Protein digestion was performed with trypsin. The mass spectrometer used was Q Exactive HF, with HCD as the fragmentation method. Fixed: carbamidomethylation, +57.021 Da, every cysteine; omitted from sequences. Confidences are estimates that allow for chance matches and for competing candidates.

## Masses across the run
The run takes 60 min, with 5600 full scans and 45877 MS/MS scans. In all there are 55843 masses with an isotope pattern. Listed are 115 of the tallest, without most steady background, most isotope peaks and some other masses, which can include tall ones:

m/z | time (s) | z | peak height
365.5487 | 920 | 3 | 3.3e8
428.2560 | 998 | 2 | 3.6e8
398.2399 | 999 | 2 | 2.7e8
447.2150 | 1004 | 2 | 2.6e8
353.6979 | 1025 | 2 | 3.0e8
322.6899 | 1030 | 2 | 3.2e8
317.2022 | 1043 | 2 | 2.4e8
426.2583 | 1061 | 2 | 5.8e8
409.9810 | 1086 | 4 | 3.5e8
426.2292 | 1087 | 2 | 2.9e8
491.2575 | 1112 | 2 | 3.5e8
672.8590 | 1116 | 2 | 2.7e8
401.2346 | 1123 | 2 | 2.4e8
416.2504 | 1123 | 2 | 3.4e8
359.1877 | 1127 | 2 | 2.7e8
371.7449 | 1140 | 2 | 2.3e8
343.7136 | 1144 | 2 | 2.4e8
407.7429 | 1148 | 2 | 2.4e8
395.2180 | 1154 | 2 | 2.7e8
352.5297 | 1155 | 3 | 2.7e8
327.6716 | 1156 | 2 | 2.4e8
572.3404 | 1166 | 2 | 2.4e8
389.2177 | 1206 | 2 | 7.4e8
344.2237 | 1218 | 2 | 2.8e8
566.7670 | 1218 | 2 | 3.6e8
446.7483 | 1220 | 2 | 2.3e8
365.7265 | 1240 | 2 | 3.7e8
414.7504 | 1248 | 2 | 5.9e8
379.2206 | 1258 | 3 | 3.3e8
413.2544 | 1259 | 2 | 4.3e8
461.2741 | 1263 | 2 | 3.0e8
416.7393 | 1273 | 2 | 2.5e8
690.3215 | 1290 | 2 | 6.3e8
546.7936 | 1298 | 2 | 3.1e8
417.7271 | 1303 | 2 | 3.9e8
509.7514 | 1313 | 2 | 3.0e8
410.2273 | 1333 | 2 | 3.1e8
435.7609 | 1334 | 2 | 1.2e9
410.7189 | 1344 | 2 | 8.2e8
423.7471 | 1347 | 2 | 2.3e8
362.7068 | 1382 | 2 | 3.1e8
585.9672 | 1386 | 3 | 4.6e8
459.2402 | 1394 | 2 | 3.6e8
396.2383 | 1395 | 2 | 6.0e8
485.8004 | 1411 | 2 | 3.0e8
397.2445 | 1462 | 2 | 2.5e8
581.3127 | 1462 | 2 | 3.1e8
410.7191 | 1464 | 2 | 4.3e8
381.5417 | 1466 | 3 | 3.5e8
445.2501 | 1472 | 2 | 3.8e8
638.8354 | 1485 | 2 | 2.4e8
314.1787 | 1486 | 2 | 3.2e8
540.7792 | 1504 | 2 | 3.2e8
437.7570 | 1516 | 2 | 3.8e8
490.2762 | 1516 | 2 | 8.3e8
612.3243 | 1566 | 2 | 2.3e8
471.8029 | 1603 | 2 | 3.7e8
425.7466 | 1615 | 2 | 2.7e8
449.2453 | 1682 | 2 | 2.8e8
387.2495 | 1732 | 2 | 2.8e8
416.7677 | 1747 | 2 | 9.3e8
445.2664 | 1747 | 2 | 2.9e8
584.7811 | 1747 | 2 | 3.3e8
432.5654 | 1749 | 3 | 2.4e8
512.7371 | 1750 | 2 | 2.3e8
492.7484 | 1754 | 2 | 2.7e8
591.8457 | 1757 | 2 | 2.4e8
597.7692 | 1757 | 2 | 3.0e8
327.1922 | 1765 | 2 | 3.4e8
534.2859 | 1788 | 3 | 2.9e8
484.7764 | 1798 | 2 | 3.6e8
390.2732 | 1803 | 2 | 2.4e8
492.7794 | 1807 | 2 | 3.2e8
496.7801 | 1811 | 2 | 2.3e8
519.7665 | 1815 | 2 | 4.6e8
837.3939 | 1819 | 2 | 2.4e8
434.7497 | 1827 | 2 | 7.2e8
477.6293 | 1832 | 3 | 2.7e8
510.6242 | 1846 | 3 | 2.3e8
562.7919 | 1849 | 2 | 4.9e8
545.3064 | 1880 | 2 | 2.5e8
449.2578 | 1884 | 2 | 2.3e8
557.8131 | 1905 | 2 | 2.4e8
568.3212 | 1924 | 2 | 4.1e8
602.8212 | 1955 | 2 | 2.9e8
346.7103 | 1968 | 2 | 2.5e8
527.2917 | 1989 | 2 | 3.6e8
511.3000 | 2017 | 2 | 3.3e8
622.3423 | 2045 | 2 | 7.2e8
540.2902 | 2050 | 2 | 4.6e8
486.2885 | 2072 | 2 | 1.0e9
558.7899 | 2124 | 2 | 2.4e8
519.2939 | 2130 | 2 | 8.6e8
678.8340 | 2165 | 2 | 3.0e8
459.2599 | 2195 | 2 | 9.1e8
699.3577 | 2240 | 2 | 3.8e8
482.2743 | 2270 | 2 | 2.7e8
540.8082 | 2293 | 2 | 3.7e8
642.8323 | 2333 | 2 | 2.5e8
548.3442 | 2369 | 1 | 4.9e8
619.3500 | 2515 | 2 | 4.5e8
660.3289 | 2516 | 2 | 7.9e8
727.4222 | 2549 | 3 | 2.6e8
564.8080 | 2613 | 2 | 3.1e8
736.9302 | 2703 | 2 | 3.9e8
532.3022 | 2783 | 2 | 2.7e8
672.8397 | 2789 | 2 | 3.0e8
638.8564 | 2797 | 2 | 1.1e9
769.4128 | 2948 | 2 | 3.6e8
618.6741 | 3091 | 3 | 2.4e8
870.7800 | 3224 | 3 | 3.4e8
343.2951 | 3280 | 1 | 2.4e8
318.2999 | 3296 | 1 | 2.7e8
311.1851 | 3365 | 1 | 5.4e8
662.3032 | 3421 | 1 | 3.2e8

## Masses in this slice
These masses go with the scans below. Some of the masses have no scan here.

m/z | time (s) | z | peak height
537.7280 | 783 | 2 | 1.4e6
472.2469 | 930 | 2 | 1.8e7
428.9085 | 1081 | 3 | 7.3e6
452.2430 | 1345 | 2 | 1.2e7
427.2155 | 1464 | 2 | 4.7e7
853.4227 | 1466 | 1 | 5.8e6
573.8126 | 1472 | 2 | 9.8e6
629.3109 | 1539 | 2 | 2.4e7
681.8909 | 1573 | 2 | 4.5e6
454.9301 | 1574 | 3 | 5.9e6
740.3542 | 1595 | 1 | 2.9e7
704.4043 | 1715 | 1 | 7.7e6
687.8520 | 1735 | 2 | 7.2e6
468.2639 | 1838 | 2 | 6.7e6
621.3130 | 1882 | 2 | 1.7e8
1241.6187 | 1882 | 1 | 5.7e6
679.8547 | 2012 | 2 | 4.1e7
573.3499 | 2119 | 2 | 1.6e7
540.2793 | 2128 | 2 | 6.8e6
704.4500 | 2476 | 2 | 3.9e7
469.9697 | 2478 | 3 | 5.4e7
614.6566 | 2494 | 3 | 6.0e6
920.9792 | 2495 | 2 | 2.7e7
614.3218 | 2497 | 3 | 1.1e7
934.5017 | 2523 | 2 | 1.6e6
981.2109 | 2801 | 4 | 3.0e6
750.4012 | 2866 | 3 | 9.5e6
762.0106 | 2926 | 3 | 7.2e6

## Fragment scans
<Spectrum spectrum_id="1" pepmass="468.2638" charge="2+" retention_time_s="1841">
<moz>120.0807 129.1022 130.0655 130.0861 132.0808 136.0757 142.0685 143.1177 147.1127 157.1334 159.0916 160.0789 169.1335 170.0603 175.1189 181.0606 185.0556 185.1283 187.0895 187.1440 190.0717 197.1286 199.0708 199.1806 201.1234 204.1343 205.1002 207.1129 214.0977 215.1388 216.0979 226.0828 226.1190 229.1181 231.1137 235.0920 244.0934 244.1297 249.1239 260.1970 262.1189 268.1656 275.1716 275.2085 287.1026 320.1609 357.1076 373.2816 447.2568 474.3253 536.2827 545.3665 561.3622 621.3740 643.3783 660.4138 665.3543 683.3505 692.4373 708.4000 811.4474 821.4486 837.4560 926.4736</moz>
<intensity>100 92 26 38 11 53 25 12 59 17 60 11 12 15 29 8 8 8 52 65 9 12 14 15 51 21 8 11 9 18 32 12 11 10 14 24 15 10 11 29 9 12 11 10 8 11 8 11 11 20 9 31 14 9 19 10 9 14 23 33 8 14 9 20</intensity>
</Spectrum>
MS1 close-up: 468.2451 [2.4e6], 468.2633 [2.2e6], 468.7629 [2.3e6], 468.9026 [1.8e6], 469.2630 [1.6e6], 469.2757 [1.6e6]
Match: NEFATLLK (very strong, 99%)
Marked peaks: 120.0807 Imm-F, 129.1022 y1-H2O, 130.0861 y1-NH3, 147.1127 y1, 216.0979 a2, 226.0828 b2-H2O, 244.0934 b2, 260.1970 y2, 320.1609 internal FAT, 373.2816 y3, 474.3253 y4, 545.3665 y5, 692.4373 y6
Another precursor seems to contribute: MMTIDKFNFAGK, 3+, precursor 468.23. Ions: 204.1343 y2, 275.1716 y3, 536.2827 y5, 683.3505 y6, 811.4474 y7, 926.4736 y8

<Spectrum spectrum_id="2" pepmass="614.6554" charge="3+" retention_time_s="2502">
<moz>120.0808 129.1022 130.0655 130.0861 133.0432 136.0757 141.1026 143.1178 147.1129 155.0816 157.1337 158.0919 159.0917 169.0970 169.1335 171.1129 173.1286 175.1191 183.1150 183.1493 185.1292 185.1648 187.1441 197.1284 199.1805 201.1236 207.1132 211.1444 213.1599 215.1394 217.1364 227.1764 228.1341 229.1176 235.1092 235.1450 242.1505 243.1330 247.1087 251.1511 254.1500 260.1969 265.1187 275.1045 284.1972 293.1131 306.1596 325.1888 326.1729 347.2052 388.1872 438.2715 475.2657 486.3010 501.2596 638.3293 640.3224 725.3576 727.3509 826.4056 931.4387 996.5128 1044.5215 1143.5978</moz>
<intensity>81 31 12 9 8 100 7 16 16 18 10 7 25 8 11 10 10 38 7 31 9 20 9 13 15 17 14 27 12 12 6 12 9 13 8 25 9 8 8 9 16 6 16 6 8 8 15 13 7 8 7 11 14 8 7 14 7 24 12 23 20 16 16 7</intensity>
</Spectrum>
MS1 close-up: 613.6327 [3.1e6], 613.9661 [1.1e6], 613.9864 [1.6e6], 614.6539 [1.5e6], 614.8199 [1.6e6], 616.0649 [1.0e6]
Match: EYIDPLLGLTSYQATR picked at isotope +2 (very strong, 99%)
Marked peaks: 136.0757 Imm-Y, 158.0919 y1-NH3, 175.1191 y1, 265.1187 a2, 275.1045 b2-H2O, 284.1972 internal LLG, 293.1131 b2, 326.1729 internal IDP, 347.2052 y3, 388.1872 b3-H2O, 475.2657 y4, 638.3293 y5, 725.3576 y6, 826.4056 y7, 996.5128 y9

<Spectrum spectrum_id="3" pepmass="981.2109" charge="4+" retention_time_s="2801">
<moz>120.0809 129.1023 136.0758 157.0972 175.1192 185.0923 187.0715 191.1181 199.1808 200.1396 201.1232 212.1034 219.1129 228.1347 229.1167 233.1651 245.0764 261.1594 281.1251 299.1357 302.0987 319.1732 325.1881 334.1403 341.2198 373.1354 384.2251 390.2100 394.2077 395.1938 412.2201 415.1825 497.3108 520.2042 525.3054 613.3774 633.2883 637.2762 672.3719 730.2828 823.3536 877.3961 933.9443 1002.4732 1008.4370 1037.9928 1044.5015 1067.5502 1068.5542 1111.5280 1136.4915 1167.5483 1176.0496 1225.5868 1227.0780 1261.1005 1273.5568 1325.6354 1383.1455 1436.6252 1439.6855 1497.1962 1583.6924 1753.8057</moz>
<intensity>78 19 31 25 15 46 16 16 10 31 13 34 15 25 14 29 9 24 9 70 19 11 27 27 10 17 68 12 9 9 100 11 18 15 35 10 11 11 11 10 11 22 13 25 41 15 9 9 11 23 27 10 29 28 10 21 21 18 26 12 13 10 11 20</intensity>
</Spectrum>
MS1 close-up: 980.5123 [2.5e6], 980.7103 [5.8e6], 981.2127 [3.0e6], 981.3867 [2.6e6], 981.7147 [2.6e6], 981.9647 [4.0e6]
Match: SPNIIFADADLDEAVEFAHIGLFYHQGQCCIAGSR (very strong, 99%)
Marked peaks: 120.0809 Imm-F, 136.0758 Imm-Y, 157.0972 a2, 175.1192 y1, 185.0923 b2, 187.0715 internal AD, 191.1181 internal FA-CO, 200.1396 internal NI-CO, 201.1232 internal DL-CO, 212.1034 internal PN, 219.1129 internal FA, 228.1347 internal NI, 229.1167 internal DL, 233.1651 internal IF-CO, 245.0764 internal DE, 261.1594 internal IF, 281.1251 b3-H2O, 299.1357 b3, 302.0987 internal DAD, 319.1732 y3, 325.1881 internal PNI, 334.1403 internal FAD, 341.2198 internal NII, 373.1354 internal ADAD, 384.2251 a4, 390.2100 y4, 394.2077 b4-H2O, 395.1938 b4-NH3, 412.2201 b4, 415.1825 internal DADL, 497.3108 a5, 525.3054 b5, 637.2762 y11++, 672.3719 b6, 823.3536 y7, 877.3961 y15++, 933.9443 y16++, 1002.4732 y17++, 1008.4370 y9, 1037.9928 y18++, 1044.5015 b10, 1111.5280 y19++, 1136.4915 y10, 1167.5483 y20-NH3++, 1176.0496 y20++, 1225.5868 y21++, 1261.1005 y22++, 1273.5568 y11, 1325.6354 y23++, 1383.1455 y24++, 1436.6252 y12, 1439.6855 y25++, 1497.1962 y26++, 1583.6924 y13, 1753.8057 y15

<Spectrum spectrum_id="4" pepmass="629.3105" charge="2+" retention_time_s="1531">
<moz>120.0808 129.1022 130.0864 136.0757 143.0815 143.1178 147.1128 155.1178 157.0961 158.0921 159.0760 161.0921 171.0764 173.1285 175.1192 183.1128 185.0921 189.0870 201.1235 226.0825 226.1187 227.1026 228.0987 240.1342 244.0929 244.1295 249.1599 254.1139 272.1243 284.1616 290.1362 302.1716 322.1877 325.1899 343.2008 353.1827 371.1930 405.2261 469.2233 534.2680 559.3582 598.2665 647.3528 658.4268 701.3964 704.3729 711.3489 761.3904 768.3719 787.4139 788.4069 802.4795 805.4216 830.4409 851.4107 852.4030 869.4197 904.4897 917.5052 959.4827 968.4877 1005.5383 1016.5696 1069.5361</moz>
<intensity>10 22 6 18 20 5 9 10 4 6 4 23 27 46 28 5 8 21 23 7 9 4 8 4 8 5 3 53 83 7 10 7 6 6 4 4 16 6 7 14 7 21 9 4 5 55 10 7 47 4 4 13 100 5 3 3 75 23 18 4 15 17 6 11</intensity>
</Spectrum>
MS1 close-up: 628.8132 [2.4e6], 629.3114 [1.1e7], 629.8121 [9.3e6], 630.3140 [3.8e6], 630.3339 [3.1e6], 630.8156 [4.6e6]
Match: STTVTGIEM(ox)FR (very strong, 99%)
Marked peaks: 120.0808 Imm-F, 158.0921 y1-NH3, 159.0760 internal TG, 161.0921 a2, 171.0764 b2-H2O, 173.1285 internal TV-CO, 175.1192 y1, 183.1128 internal TV-H2O, 189.0870 b2, 201.1235 internal TV, 272.1243 b3-H2O, 284.1616 internal TTV-H2O, 290.1362 b3, 302.1716 internal TTV, 322.1877 y2, 371.1930 b4-H2O, 405.2261 y3-CH4SO, 469.2233 y3, 534.2680 y4-CH4SO, 598.2665 y4, 647.3528 y5-CH4SO, 704.3729 y6-CH4SO, 711.3489 y5, 768.3719 y6, 805.4216 y7-CH4SO, 851.4107 y7-H2O, 869.4197 y7, 904.4897 y8-CH4SO, 968.4877 y8, 1005.5383 y9-CH4SO, 1069.5361 y9

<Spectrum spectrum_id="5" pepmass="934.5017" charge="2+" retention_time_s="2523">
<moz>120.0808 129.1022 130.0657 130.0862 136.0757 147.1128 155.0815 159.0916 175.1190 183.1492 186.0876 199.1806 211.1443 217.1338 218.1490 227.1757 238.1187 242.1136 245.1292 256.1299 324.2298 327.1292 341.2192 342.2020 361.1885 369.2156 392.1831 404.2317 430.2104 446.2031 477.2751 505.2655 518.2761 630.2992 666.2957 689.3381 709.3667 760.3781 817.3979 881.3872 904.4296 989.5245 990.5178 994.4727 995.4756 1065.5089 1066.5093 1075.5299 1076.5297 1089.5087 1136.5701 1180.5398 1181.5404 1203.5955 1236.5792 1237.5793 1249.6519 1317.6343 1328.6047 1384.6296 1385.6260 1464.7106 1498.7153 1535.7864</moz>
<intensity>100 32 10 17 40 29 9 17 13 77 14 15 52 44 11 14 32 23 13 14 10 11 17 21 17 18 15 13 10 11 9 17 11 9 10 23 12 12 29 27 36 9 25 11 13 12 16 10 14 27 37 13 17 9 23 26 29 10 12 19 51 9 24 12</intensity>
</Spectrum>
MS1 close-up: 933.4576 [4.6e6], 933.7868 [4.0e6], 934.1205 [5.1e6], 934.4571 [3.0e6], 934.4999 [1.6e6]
Match: LLDYILGQEIGTVYNR picked at isotope +1 (strong, 85%)
Marked peaks: 136.0757 Imm-Y, 175.1190 y1, 199.1806 a2, 227.1757 b2, 342.2020 b3, 505.2655 b4, 709.3667 y6, 1136.5701 y10, 1249.6519 y11

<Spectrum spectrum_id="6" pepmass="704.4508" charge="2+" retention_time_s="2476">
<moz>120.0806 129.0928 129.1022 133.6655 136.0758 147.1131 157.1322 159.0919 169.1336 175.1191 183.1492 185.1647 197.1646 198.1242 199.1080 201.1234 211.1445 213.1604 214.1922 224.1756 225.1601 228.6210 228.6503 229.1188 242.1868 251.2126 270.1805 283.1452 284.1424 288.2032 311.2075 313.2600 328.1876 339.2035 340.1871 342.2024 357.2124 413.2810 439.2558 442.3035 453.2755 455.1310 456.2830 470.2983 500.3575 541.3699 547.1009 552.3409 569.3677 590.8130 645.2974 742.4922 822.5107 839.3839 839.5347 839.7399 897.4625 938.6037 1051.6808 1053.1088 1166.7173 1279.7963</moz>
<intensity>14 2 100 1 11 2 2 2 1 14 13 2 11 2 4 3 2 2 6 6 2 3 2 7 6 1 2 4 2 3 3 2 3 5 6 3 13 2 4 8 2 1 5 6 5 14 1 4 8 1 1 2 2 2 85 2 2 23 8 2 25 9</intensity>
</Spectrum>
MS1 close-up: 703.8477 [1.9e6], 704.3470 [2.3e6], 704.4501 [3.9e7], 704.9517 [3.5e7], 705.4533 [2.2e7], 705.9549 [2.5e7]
Match: KLDIVPLEVIIR (very strong, 99%)
Marked peaks: 175.1191 y1, 183.1492 internal PL-CO, 185.1647 internal IV-CO, 201.1234 internal LD-CO, 211.1445 internal PL, 213.1604 internal IV, 214.1922 a2, 224.1756 b2-H2O, 225.1601 b2-NH3, 229.1188 internal LD, 242.1868 b2, 288.2032 y2, 328.1876 internal DIV, 339.2035 b3-H2O, 340.1871 b3-NH3, 342.2024 internal LDI, 357.2124 b3, 439.2558 internal VPLE, 442.3035 a4, 453.2755 b4-NH3, 470.2983 b4, 500.3575 y4, 541.3699 a5, 552.3409 b5-NH3, 569.3677 b5, 822.5107 y7-NH3, 839.5347 y7, 938.6037 y8, 1051.6808 y9, 1166.7173 y10, 1279.7963 y11

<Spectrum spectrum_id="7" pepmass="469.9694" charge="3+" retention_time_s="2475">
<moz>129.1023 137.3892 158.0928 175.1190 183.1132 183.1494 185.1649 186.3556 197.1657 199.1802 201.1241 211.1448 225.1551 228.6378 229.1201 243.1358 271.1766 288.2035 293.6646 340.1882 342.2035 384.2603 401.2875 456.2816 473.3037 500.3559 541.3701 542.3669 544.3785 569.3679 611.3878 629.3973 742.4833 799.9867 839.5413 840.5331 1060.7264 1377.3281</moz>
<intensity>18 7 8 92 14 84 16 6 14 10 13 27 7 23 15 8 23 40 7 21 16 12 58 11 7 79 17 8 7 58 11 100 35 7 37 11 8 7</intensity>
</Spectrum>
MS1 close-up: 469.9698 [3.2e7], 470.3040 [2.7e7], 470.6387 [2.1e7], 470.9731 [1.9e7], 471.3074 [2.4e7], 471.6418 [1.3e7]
Same neutral mass as scan 6, in a different charge state and at about the same time. Recurring here: that scan's b5, y1, y2, y4 and y7.
Match: KLDIVPLEVIIR (very strong, 99%)
Marked peaks: 158.0928 y1-NH3, 175.1190 y1, 183.1494 internal PL-CO, 201.1241 internal LD-CO, 211.1448 internal PL, 229.1201 internal LD, 243.1358 internal LE, 271.1766 y2-NH3, 288.2035 y2, 340.1882 b3-NH3, 342.2035 internal LDI, 384.2603 y3-NH3, 401.2875 y3, 500.3559 y4, 541.3701 a5, 569.3679 b5, 611.3878 y5-H2O, 629.3973 y5, 742.4833 y6, 839.5413 y7

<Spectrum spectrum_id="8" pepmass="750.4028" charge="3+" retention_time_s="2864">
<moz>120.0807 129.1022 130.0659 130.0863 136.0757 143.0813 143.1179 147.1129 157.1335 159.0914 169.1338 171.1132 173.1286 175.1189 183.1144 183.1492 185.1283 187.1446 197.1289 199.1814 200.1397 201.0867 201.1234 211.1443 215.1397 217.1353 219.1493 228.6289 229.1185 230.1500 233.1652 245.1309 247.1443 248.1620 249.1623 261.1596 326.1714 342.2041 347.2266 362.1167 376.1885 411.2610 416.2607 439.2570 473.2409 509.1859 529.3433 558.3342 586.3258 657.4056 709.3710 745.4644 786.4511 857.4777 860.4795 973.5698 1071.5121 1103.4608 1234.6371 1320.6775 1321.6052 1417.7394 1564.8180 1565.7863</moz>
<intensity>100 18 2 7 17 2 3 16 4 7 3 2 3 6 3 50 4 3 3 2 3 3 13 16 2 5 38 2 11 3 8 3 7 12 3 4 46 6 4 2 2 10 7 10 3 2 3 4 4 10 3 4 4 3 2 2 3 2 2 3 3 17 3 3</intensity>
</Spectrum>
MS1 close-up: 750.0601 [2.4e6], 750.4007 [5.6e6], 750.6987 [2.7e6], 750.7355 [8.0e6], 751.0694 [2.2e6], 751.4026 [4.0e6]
Match: FVPLDIFPSEMLDRLEVTK (very strong, 99%)
Marked peaks: 120.0807 Imm-F, 129.1022 y1-H2O, 130.0863 y1-NH3, 147.1129 y1, 219.1493 a2, 230.1500 y2-H2O, 247.1443 b2, 248.1620 y2, 326.1714 internal PLD, 342.2041 internal LDI, 347.2266 y3, 376.1885 internal DIF, 439.2570 internal PLDI, 473.2409 internal DIFP, 586.3258 internal PLDIF, 709.3710 y12++, 745.4644 y6, 860.4795 y7, 973.5698 y8, 1320.6775 y11, 1417.7394 y12, 1564.8180 y13

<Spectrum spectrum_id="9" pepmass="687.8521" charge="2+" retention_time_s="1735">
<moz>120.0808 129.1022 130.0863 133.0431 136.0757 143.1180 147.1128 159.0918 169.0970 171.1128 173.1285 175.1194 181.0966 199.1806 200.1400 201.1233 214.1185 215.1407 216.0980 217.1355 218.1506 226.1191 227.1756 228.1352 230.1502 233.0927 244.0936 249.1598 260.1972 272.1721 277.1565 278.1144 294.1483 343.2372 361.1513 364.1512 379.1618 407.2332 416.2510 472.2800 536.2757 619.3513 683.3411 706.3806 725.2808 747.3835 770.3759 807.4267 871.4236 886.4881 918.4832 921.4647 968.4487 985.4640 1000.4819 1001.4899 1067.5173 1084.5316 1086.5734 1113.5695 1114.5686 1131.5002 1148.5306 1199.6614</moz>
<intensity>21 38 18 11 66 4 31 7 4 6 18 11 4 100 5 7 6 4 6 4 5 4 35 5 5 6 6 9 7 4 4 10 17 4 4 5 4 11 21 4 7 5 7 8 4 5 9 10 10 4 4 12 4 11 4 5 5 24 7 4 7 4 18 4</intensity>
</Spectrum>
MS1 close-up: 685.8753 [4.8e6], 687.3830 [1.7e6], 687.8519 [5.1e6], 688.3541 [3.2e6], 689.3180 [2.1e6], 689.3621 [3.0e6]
Match: IIYNTSFEIM(ox)K (very strong, 99%)
Marked peaks: 120.0808 Imm-F, 129.1022 y1-H2O, 130.0863 y1-NH3, 136.0757 Imm-Y, 147.1128 y1, 199.1806 a2, 216.0980 internal NT, 227.1756 b2, 230.1502 y2-CH4SO, 249.1598 internal IY-CO, 277.1565 internal IY, 278.1144 internal YN, 294.1483 y2, 343.2372 y3-CH4SO, 361.1513 internal YNT-H2O, 364.1512 internal SFE, 379.1618 internal YNT, 407.2332 y3, 472.2800 y4-CH4SO, 536.2757 y4, 683.3411 y5, 706.3806 y6-CH4SO, 770.3759 y6, 807.4267 y7-CH4SO, 871.4236 y7, 921.4647 y8-CH4SO, 968.4487 y8-NH3, 985.4640 y8, 1084.5316 y9-CH4SO, 1131.5002 y9-NH3, 1148.5306 y9

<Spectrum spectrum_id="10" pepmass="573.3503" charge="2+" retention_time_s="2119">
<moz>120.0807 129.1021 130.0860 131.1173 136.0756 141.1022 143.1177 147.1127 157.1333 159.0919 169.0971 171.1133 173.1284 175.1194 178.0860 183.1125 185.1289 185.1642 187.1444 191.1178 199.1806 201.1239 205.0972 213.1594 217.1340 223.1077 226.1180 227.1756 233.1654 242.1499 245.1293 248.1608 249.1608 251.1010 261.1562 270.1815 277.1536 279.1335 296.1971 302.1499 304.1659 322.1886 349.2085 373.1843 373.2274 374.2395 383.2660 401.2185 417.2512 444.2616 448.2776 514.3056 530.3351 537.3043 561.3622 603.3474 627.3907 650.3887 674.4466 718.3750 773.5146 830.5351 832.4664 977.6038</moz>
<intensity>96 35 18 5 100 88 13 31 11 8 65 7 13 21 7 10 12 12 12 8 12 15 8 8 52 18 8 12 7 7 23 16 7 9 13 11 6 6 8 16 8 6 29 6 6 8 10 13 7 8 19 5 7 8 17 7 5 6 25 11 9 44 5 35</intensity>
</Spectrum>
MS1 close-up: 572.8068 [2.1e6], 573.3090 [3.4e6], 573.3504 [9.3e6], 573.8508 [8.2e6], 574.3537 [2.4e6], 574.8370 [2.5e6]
Match: APFGVILVTTK (very strong, 99%)
Marked peaks: 120.0807 Imm-F, 129.1021 y1-H2O, 130.0860 y1-NH3, 141.1022 a2, 147.1127 y1, 169.0971 b2, 173.1284 internal VT-CO, 183.1125 internal VT-H2O, 185.1642 internal VI-CO, 199.1806 internal IL-CO, 201.1239 internal VT, 205.0972 internal FG, 213.1594 internal VI, 217.1340 internal PF-CO, 227.1756 internal IL, 245.1293 internal PF, 248.1608 y2, 270.1815 internal GVI, 302.1499 internal PFG, 304.1659 internal FGV, 349.2085 y3, 373.1843 b4, 383.2660 internal GVIL, 401.2185 internal PFGV, 417.2512 internal FGVI, 448.2776 y4, 514.3056 internal PFGVI, 561.3622 y5, 627.3907 internal PFGVIL, 674.4466 y6, 773.5146 y7, 830.5351 y8, 977.6038 y9

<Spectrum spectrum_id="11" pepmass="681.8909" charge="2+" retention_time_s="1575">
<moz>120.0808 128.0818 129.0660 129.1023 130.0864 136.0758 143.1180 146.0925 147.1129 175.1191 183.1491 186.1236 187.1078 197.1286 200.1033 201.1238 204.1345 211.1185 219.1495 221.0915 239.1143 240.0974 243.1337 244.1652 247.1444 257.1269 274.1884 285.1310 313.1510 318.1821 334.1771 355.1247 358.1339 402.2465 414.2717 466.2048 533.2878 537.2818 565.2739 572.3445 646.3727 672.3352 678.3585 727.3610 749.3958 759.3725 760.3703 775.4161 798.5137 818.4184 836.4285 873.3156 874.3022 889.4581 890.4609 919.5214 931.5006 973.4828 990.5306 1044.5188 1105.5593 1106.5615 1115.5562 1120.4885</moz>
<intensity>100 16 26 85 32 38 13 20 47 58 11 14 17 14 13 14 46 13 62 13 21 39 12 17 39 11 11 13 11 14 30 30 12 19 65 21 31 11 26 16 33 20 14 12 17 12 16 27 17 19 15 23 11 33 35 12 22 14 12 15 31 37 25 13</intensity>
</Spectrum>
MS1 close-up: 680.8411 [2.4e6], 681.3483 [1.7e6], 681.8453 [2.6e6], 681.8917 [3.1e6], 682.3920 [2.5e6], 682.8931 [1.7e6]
Match: AQEHVLASIPLGK (very strong, 99%)
Marked peaks: 129.1023 y1-H2O, 130.0864 y1-NH3, 147.1129 y1, 186.1236 y2-H2O, 187.1078 y2-NH3, 200.1033 b2, 204.1345 y2, 414.2717 y4, 466.2048 b4, 537.2818 a5, 565.2739 b5, 646.3727 y12++, 678.3585 b6, 749.3958 b7, 798.5137 y8, 818.4184 b8-H2O, 836.4285 b8, 931.5006 b9-H2O
Another precursor seems to contribute: QQDVNELMQVR, 2+, precursor 680.34. Ions: 175.1191 y1, 257.1269 b2, 274.1884 y2, 402.2465 y3, 533.2878 y4, 775.4161 y6, 889.4581 y7

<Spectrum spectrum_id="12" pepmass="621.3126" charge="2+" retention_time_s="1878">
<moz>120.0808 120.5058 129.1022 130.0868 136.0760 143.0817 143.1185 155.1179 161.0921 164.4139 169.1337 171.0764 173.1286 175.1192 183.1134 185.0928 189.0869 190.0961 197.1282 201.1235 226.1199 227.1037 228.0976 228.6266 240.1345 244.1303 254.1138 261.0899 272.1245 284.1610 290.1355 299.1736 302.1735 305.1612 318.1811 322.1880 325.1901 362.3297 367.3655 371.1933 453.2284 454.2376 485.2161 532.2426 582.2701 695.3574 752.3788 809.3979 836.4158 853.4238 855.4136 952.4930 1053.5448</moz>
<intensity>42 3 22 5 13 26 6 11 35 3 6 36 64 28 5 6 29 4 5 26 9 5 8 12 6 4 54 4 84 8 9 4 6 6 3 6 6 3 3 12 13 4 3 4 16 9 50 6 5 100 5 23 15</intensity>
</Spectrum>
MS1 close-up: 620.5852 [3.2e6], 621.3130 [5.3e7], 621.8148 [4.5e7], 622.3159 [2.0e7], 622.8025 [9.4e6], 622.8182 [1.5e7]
Relative to scan 4, this peptide measures about 16.00 Da lighter. Recurring here: scan 4's b2, b3, y1 and y2. Shifted by that mass: scan 4's y3 to 453.2284, y4 to 582.2701, y5 to 695.3574, y6 to 752.3788, y7 to 853.4238.
Match: STTVTGIEMFR (very strong, 99%)
Marked peaks: 120.0808 Imm-F, 161.0921 a2, 171.0764 b2-H2O, 173.1286 internal TV-CO, 175.1192 y1, 183.1134 internal TV-H2O, 189.0869 b2, 201.1235 internal TV, 261.0899 internal EM, 272.1245 b3-H2O, 284.1610 internal TTV-H2O, 290.1355 b3, 302.1735 internal TTV, 305.1612 y2-NH3, 322.1880 y2, 371.1933 b4-H2O, 453.2284 y3, 582.2701 y4, 695.3574 y5, 752.3788 y6, 853.4238 y7, 952.4930 y8, 1053.5448 y9

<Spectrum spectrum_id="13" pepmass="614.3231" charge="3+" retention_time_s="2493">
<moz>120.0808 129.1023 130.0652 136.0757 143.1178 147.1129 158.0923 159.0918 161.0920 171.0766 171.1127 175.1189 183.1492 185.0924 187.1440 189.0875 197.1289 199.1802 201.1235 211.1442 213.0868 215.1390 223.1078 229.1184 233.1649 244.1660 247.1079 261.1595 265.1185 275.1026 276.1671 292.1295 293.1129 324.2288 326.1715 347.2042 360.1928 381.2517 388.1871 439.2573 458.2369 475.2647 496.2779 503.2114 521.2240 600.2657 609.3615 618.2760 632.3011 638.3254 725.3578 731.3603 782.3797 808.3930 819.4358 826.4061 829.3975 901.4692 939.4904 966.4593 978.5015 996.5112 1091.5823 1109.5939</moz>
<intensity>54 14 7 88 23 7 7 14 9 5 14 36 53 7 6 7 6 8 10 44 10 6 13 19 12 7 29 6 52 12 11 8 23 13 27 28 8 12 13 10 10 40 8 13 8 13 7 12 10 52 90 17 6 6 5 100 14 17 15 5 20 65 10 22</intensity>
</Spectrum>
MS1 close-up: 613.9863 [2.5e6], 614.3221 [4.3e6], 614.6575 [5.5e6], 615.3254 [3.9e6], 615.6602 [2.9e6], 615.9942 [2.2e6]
Match: EYIDPLLGLTSYQATR picked at isotope +1 (very strong, 99%)
Marked peaks: 136.0757 Imm-Y, 143.1178 internal LG-CO, 158.0923 y1-NH3, 161.0920 internal TS-CO, 171.0766 internal TS-H2O, 171.1127 internal LG, 175.1189 y1, 183.1492 internal PL-CO, 185.0924 internal DP-CO, 187.1440 internal LT-CO, 189.0875 internal TS, 197.1289 internal LT-H2O, 201.1235 internal ID-CO, 211.1442 internal PL, 213.0868 internal DP, 215.1390 internal LT, 229.1184 internal ID, 265.1185 a2, 275.1026 b2-H2O, 276.1671 y2, 292.1295 internal YQ, 293.1129 b2, 324.2288 internal PLL, 326.1715 internal IDP, 347.2042 y3, 381.2517 internal PLLG, 388.1871 b3-H2O, 439.2573 internal IDPL, 458.2369 y4-NH3, 475.2647 y4, 503.2114 b4-H2O, 521.2240 b4, 600.2657 b5-H2O, 618.2760 b5, 638.3254 y5, 725.3578 y6, 731.3603 b6, 808.3930 y7-H2O, 826.4061 y7, 901.4692 b8, 939.4904 y8, 978.5015 y9-H2O, 996.5112 y9, 1091.5823 y10-H2O, 1109.5939 y10

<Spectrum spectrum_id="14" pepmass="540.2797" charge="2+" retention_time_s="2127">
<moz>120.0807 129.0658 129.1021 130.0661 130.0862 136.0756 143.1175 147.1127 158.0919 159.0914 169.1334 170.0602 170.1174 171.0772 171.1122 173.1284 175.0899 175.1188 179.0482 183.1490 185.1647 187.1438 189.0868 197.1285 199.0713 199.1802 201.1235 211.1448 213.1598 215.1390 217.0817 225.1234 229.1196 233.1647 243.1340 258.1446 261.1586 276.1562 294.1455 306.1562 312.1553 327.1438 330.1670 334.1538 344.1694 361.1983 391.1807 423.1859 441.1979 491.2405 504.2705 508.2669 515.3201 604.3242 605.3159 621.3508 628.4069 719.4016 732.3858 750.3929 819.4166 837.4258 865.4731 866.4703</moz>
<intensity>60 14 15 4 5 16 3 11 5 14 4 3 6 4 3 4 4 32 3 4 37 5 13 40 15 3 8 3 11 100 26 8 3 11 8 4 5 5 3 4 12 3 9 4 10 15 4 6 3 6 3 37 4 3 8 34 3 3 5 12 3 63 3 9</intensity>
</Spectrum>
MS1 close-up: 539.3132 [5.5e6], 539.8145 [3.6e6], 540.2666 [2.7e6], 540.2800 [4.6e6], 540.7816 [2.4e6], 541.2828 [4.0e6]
Match: EISEIFWR (very strong, 99%)
Marked peaks: 120.0807 Imm-F, 158.0919 y1-NH3, 159.0914 Imm-W, 173.1284 internal IS-CO, 175.1188 y1, 189.0868 internal SE-CO, 199.0713 internal SE-H2O, 201.1235 internal IS, 215.1390 a2, 217.0817 internal SE, 225.1234 b2-H2O, 233.1647 internal IF-CO, 243.1340 b2, 261.1586 internal IF, 312.1553 b3-H2O, 330.1670 b3, 334.1538 internal FW, 344.1694 y2-NH3, 361.1983 y2, 441.1979 b4-H2O, 491.2405 y3-NH3, 508.2669 y3, 604.3242 y4-NH3, 621.3508 y4, 732.3858 y5-H2O, 750.3929 y5, 819.4166 y6-H2O, 837.4258 y6

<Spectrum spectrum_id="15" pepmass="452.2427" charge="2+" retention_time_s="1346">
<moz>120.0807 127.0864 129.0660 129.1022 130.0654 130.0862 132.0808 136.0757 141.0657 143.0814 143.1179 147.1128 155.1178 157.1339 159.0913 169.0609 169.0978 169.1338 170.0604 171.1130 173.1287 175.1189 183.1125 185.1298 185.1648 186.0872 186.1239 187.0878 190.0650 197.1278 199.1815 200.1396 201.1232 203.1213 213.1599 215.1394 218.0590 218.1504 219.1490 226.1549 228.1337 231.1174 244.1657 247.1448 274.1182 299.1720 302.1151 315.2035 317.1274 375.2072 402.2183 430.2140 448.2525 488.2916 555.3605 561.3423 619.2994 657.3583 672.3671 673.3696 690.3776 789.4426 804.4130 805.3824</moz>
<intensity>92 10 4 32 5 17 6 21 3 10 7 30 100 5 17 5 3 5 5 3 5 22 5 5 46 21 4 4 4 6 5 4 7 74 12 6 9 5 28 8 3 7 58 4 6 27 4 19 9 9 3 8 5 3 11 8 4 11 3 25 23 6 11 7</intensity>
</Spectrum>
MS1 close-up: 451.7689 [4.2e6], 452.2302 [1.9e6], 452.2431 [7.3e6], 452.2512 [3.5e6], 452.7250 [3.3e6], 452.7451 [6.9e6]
Match: VMGQLMPK (strong, 95%)
Marked peaks: 129.1022 y1-H2O, 130.0862 y1-NH3, 147.1128 y1, 203.1213 a2, 226.1549 y2-H2O, 231.1174 b2, 244.1657 y2, 299.1720 internal GQL, 317.1274 internal MGQ, 375.2072 y3, 430.2140 internal MGQL, 488.2916 y4, 673.3696 y6, 804.4130 y7

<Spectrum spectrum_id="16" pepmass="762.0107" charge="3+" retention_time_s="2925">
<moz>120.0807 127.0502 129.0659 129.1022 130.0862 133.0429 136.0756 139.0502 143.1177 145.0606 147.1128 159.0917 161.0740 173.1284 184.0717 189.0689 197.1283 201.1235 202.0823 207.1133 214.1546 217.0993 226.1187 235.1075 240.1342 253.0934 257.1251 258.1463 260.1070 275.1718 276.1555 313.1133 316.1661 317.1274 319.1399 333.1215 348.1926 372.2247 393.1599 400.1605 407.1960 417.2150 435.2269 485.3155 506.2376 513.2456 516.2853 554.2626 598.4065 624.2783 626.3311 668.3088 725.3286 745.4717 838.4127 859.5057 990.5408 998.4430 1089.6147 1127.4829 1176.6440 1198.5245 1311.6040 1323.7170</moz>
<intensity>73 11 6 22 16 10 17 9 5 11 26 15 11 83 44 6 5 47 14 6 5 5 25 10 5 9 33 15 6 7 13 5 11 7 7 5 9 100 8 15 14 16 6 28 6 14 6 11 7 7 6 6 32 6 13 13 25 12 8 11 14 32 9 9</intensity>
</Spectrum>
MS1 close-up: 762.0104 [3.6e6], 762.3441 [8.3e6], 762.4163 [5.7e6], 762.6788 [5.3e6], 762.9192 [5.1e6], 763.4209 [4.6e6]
Match: GSGMQLFDHIAECLGNFMEK (very strong, 99%)
Marked peaks: 120.0807 Imm-F, 127.0502 b2-H2O, 129.1022 y1-H2O, 130.0862 y1-NH3, 133.0429 Imm-C(cam), 145.0606 b2, 147.1128 y1, 184.0717 b3-H2O, 202.0823 b3, 258.1463 y2-H2O, 276.1555 y2, 317.1274 internal GMQ, 319.1399 internal GNF, 333.1215 b4, 393.1599 internal NFM, 400.1605 internal FDH, 407.1960 y3, 513.2456 internal LFDH, 554.2626 y4, 668.3088 y5, 725.3286 y6, 838.4127 y7, 998.4430 y8, 1127.4829 y9, 1198.5245 y10, 1311.6040 y11
Another precursor seems to contribute: SIFSVMNFILPQK, 2+, precursor 762.42. Ions: 201.1235 b2, 275.1718 y2, 348.1926 b3, 372.2247 y3, 435.2269 b4, 859.5057 y7, 990.5408 y8, 1089.6147 y9, 1176.6440 y10, 1323.7170 y11

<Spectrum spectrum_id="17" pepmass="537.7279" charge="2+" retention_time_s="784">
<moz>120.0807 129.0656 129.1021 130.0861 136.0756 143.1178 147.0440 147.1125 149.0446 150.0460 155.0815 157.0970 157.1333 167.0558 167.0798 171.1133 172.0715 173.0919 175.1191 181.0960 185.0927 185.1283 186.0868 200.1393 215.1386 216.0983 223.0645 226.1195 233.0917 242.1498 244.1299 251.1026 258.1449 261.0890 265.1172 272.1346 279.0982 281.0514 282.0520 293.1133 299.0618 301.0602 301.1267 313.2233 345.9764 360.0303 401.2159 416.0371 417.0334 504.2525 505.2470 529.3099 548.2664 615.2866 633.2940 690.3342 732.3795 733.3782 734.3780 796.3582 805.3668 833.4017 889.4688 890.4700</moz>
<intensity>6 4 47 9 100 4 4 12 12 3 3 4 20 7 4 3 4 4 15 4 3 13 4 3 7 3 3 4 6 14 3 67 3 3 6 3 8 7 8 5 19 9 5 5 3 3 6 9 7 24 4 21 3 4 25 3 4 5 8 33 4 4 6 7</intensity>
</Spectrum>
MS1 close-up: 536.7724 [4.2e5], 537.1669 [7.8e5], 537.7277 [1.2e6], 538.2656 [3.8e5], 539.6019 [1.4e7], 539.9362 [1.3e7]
Match: DYYESQNR (strong, 95%)
Marked peaks: 136.0756 Imm-Y, 175.1191 y1, 216.0983 internal SQ, 251.1026 a2, 261.0890 b2-H2O, 265.1172 internal YE-CO, 272.1346 y2-NH3, 279.0982 b2, 293.1133 internal YE, 504.2525 y4, 615.2866 y5-H2O, 633.2940 y5, 796.3582 y6

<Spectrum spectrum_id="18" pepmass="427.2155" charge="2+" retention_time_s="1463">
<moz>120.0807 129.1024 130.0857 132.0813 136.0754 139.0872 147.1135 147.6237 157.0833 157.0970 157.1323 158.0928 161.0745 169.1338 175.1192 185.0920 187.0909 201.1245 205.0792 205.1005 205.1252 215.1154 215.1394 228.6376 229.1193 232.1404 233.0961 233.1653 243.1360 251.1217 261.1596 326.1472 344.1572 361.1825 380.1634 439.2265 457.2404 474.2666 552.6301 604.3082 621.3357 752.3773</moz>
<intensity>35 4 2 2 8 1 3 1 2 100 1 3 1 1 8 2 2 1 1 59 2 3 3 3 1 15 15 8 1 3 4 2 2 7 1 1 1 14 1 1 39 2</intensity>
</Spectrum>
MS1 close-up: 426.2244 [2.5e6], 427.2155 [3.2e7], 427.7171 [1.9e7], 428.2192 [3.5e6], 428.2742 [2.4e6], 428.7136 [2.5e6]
Match: TMFLEGR (very strong, 99%)
Marked peaks: 120.0807 Imm-F, 158.0928 y1-NH3, 175.1192 y1, 205.1005 a2, 215.1154 y2-NH3, 215.1394 internal LE-CO, 232.1404 y2, 233.0961 b2, 233.1653 internal FL-CO, 243.1360 internal LE, 261.1596 internal FL, 344.1572 y3-NH3, 361.1825 y3, 380.1634 b3, 457.2404 y4-NH3, 474.2666 y4, 604.3082 y5-NH3, 621.3357 y5, 752.3773 y6

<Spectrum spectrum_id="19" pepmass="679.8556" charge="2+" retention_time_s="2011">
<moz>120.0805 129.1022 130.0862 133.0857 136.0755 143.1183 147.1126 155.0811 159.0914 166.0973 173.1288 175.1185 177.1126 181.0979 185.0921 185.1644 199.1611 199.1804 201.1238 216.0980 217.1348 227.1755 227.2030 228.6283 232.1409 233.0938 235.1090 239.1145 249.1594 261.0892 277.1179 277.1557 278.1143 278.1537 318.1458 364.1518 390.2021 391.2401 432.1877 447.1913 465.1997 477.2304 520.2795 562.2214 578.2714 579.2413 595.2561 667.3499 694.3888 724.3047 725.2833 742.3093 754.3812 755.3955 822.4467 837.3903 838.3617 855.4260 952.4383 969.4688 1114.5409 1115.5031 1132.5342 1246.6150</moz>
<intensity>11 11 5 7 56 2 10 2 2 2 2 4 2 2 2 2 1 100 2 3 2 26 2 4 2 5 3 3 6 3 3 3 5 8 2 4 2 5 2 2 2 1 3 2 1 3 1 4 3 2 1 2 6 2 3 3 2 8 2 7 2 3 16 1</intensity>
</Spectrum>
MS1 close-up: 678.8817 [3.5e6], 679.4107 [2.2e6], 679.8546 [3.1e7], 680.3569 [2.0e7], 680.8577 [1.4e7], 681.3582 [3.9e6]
Against scan 9, this peptide measures about 15.99 Da lighter. Recurring here: that scan's b2 and y1. Moved by the same mass: that scan's y2 to 278.1537, y3 to 391.2401, y4 to 520.2795, y5 to 667.3499, y6 to 754.3812.
Match: IIYNTSFEIMK (very strong, 99%)
Marked peaks: 120.0805 Imm-F, 129.1022 y1-H2O, 130.0862 y1-NH3, 136.0755 Imm-Y, 147.1126 y1, 199.1804 a2, 216.0980 internal NT, 227.1755 b2, 235.1090 internal SF, 249.1594 internal IY-CO, 277.1179 internal FE, 277.1557 internal IY, 278.1143 internal YN, 278.1537 y2, 364.1518 internal SFE, 390.2021 internal FEI, 391.2401 y3, 465.1997 internal TSFE, 520.2795 y4, 667.3499 y5, 754.3812 y6, 855.4260 y7, 952.4383 y8-NH3, 969.4688 y8, 1115.5031 y9-NH3, 1132.5342 y9

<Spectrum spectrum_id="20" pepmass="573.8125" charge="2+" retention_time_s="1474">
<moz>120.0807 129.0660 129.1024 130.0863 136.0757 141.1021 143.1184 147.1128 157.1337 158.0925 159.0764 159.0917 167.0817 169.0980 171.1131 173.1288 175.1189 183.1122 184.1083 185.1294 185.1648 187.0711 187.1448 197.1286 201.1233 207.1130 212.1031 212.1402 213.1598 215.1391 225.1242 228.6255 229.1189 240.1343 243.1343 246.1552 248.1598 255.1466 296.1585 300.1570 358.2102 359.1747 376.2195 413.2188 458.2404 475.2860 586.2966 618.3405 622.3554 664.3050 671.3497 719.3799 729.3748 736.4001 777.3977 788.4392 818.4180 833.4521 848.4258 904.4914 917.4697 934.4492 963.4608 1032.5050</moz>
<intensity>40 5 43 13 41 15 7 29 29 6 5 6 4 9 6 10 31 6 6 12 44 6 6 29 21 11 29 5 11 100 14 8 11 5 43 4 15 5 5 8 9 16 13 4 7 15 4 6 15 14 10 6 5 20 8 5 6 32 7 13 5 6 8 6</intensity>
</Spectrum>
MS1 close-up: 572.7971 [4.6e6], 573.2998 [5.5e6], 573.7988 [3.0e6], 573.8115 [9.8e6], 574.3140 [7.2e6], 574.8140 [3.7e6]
Match: ELAPNFVQTK (very strong, 99%)
Marked peaks: 120.0807 Imm-F, 129.1024 y1-H2O, 130.0863 y1-NH3, 141.1021 internal AP-CO, 147.1128 y1, 157.1337 internal LA-CO, 169.0980 internal AP, 184.1083 internal PN-CO, 185.1294 internal LA, 212.1031 internal PN, 215.1391 a2, 225.1242 b2-H2O, 243.1343 b2, 248.1598 y2, 296.1585 b3-H2O, 358.2102 y3-H2O, 359.1747 internal PNF, 376.2195 y3, 458.2404 internal PNFV, 475.2860 y4, 586.2966 internal PNFVQ, 622.3554 y5, 719.3799 y6-NH3, 736.4001 y6, 833.4521 y7, 904.4914 y8

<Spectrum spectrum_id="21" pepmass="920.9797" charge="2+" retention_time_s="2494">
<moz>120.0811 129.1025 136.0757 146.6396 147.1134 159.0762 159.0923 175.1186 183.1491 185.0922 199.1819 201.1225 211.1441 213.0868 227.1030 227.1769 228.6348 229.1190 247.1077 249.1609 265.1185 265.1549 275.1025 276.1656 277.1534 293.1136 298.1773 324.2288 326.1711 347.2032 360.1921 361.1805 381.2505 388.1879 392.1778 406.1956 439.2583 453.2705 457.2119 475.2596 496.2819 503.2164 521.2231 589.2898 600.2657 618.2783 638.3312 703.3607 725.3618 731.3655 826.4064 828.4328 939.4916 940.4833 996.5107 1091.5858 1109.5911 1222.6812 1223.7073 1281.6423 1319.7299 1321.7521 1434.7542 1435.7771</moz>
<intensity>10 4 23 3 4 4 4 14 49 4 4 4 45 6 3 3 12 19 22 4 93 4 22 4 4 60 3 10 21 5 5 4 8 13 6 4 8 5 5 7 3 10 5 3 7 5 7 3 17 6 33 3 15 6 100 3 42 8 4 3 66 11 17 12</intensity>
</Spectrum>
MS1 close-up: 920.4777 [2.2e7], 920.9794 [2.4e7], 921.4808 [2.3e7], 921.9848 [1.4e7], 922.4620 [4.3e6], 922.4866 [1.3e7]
Match: EYIDPLLGLTSYQATR picked at isotope +1 (very strong, 99%)
Marked peaks: 136.0757 Imm-Y, 175.1186 y1, 183.1491 internal PL-CO, 185.0922 internal DP-CO, 199.1819 internal LL-CO, 201.1225 internal ID-CO, 211.1441 internal PL, 213.0868 internal DP, 227.1769 internal LL, 229.1190 internal ID, 249.1609 internal YI-CO, 265.1185 a2, 275.1025 b2-H2O, 276.1656 y2, 277.1534 internal YI, 293.1136 b2, 324.2288 internal PLL, 326.1711 internal IDP, 347.2032 y3, 381.2505 internal PLLG, 388.1879 b3-H2O, 406.1956 b3, 439.2583 internal IDPL, 475.2596 y4, 503.2164 b4-H2O, 521.2231 b4, 600.2657 b5-H2O, 618.2783 b5, 638.3312 y5, 703.3607 a6, 725.3618 y6, 731.3655 b6, 826.4064 y7, 939.4916 y8, 996.5107 y9, 1091.5858 y10-H2O, 1109.5911 y10, 1222.6812 y11, 1319.7299 y12, 1434.7542 y13

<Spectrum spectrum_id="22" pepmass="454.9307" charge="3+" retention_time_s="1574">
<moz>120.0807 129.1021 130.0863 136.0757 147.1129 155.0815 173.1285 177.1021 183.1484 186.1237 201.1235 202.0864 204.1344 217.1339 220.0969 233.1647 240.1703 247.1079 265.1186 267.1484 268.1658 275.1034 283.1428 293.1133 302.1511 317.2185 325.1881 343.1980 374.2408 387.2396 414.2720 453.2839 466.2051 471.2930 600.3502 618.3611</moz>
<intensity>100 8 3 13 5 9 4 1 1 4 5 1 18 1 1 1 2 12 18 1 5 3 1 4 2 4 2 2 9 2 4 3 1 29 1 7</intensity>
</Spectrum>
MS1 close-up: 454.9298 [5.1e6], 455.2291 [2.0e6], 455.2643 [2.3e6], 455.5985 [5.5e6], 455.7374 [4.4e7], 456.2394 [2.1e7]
Same neutral mass as scan 11, at another charge and at about the same time. The peaks in common include that scan's b4, y1, y2 and y4.
Match: AQEHVLASIPLGK (strong, 90%)
Marked peaks: 129.1021 y1-H2O, 130.0863 y1-NH3, 147.1129 y1, 186.1237 y2-H2O, 204.1344 y2, 283.1428 b5++, 317.2185 y3, 414.2720 y4, 466.2051 b4

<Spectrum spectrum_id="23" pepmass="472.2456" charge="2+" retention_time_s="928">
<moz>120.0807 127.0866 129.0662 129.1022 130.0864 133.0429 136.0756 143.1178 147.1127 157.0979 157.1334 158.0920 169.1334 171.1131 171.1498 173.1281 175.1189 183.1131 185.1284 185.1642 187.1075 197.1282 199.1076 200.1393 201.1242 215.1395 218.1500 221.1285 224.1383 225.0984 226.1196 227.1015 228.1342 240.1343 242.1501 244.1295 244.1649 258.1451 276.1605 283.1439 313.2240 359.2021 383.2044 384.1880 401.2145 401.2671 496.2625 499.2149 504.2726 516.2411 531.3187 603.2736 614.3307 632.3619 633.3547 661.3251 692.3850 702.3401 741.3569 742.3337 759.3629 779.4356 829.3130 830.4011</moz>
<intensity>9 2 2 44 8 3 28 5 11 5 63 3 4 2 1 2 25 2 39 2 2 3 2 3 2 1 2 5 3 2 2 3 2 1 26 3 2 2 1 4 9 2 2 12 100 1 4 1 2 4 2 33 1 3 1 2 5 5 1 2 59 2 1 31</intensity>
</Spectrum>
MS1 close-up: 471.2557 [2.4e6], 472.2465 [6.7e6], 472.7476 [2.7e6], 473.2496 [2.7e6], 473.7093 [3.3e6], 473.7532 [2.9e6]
Match: LAGVSDPER (very strong, 99%)
Marked peaks: 129.0662 internal AG, 129.1022 internal GV-CO, 157.0979 internal GV, 157.1334 a2, 158.0920 y1-NH3, 175.1189 y1, 185.1284 b2, 187.1075 internal VS, 199.1076 internal PE-CO, 224.1383 b3-H2O, 226.1196 internal GVS-H2O, 227.1015 internal PE, 228.1342 internal AGV, 242.1501 b3, 244.1295 internal GVS, 383.2044 y3-H2O, 384.1880 y3-NH3, 401.2145 y3, 499.2149 y4-NH3, 516.2411 y4, 603.2736 y5, 702.3401 y6, 741.3569 y7-H2O, 742.3337 y7-NH3, 759.3629 y7, 830.4011 y8

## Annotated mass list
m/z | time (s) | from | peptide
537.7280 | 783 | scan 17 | DYYESQNR
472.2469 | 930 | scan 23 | LAGVSDPER
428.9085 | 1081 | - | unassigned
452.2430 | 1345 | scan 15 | VMGQLMPK
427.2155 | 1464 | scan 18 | TMFLEGR
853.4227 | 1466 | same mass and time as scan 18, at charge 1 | TMFLEGR
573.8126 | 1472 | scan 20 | ELAPNFVQTK
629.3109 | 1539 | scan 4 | STTVTGIEM(ox)FR
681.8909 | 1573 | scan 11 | AQEHVLASIPLGK
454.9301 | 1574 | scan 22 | AQEHVLASIPLGK
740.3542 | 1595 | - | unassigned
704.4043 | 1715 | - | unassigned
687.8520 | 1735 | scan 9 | IIYNTSFEIM(ox)K
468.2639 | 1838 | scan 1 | NEFATLLK
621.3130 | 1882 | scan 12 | STTVTGIEMFR
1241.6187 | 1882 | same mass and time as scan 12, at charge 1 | STTVTGIEMFR
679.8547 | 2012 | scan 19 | IIYNTSFEIMK
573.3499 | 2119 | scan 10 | APFGVILVTTK
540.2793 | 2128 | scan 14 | EISEIFWR
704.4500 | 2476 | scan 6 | KLDIVPLEVIIR
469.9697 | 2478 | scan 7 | KLDIVPLEVIIR
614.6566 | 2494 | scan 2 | EYIDPLLGLTSYQATR picked at isotope +2
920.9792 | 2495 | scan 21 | EYIDPLLGLTSYQATR picked at isotope +1
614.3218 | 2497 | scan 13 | EYIDPLLGLTSYQATR picked at isotope +1
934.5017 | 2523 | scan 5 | LLDYILGQEIGTVYNR picked at isotope +1
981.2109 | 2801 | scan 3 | SPNIIFADADLDEAVEFAHIGLFYHQGQCCIAGSR
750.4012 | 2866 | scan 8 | FVPLDIFPSEMLDRLEVTK
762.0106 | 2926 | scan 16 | GSGMQLFDHIAECLGNFMEK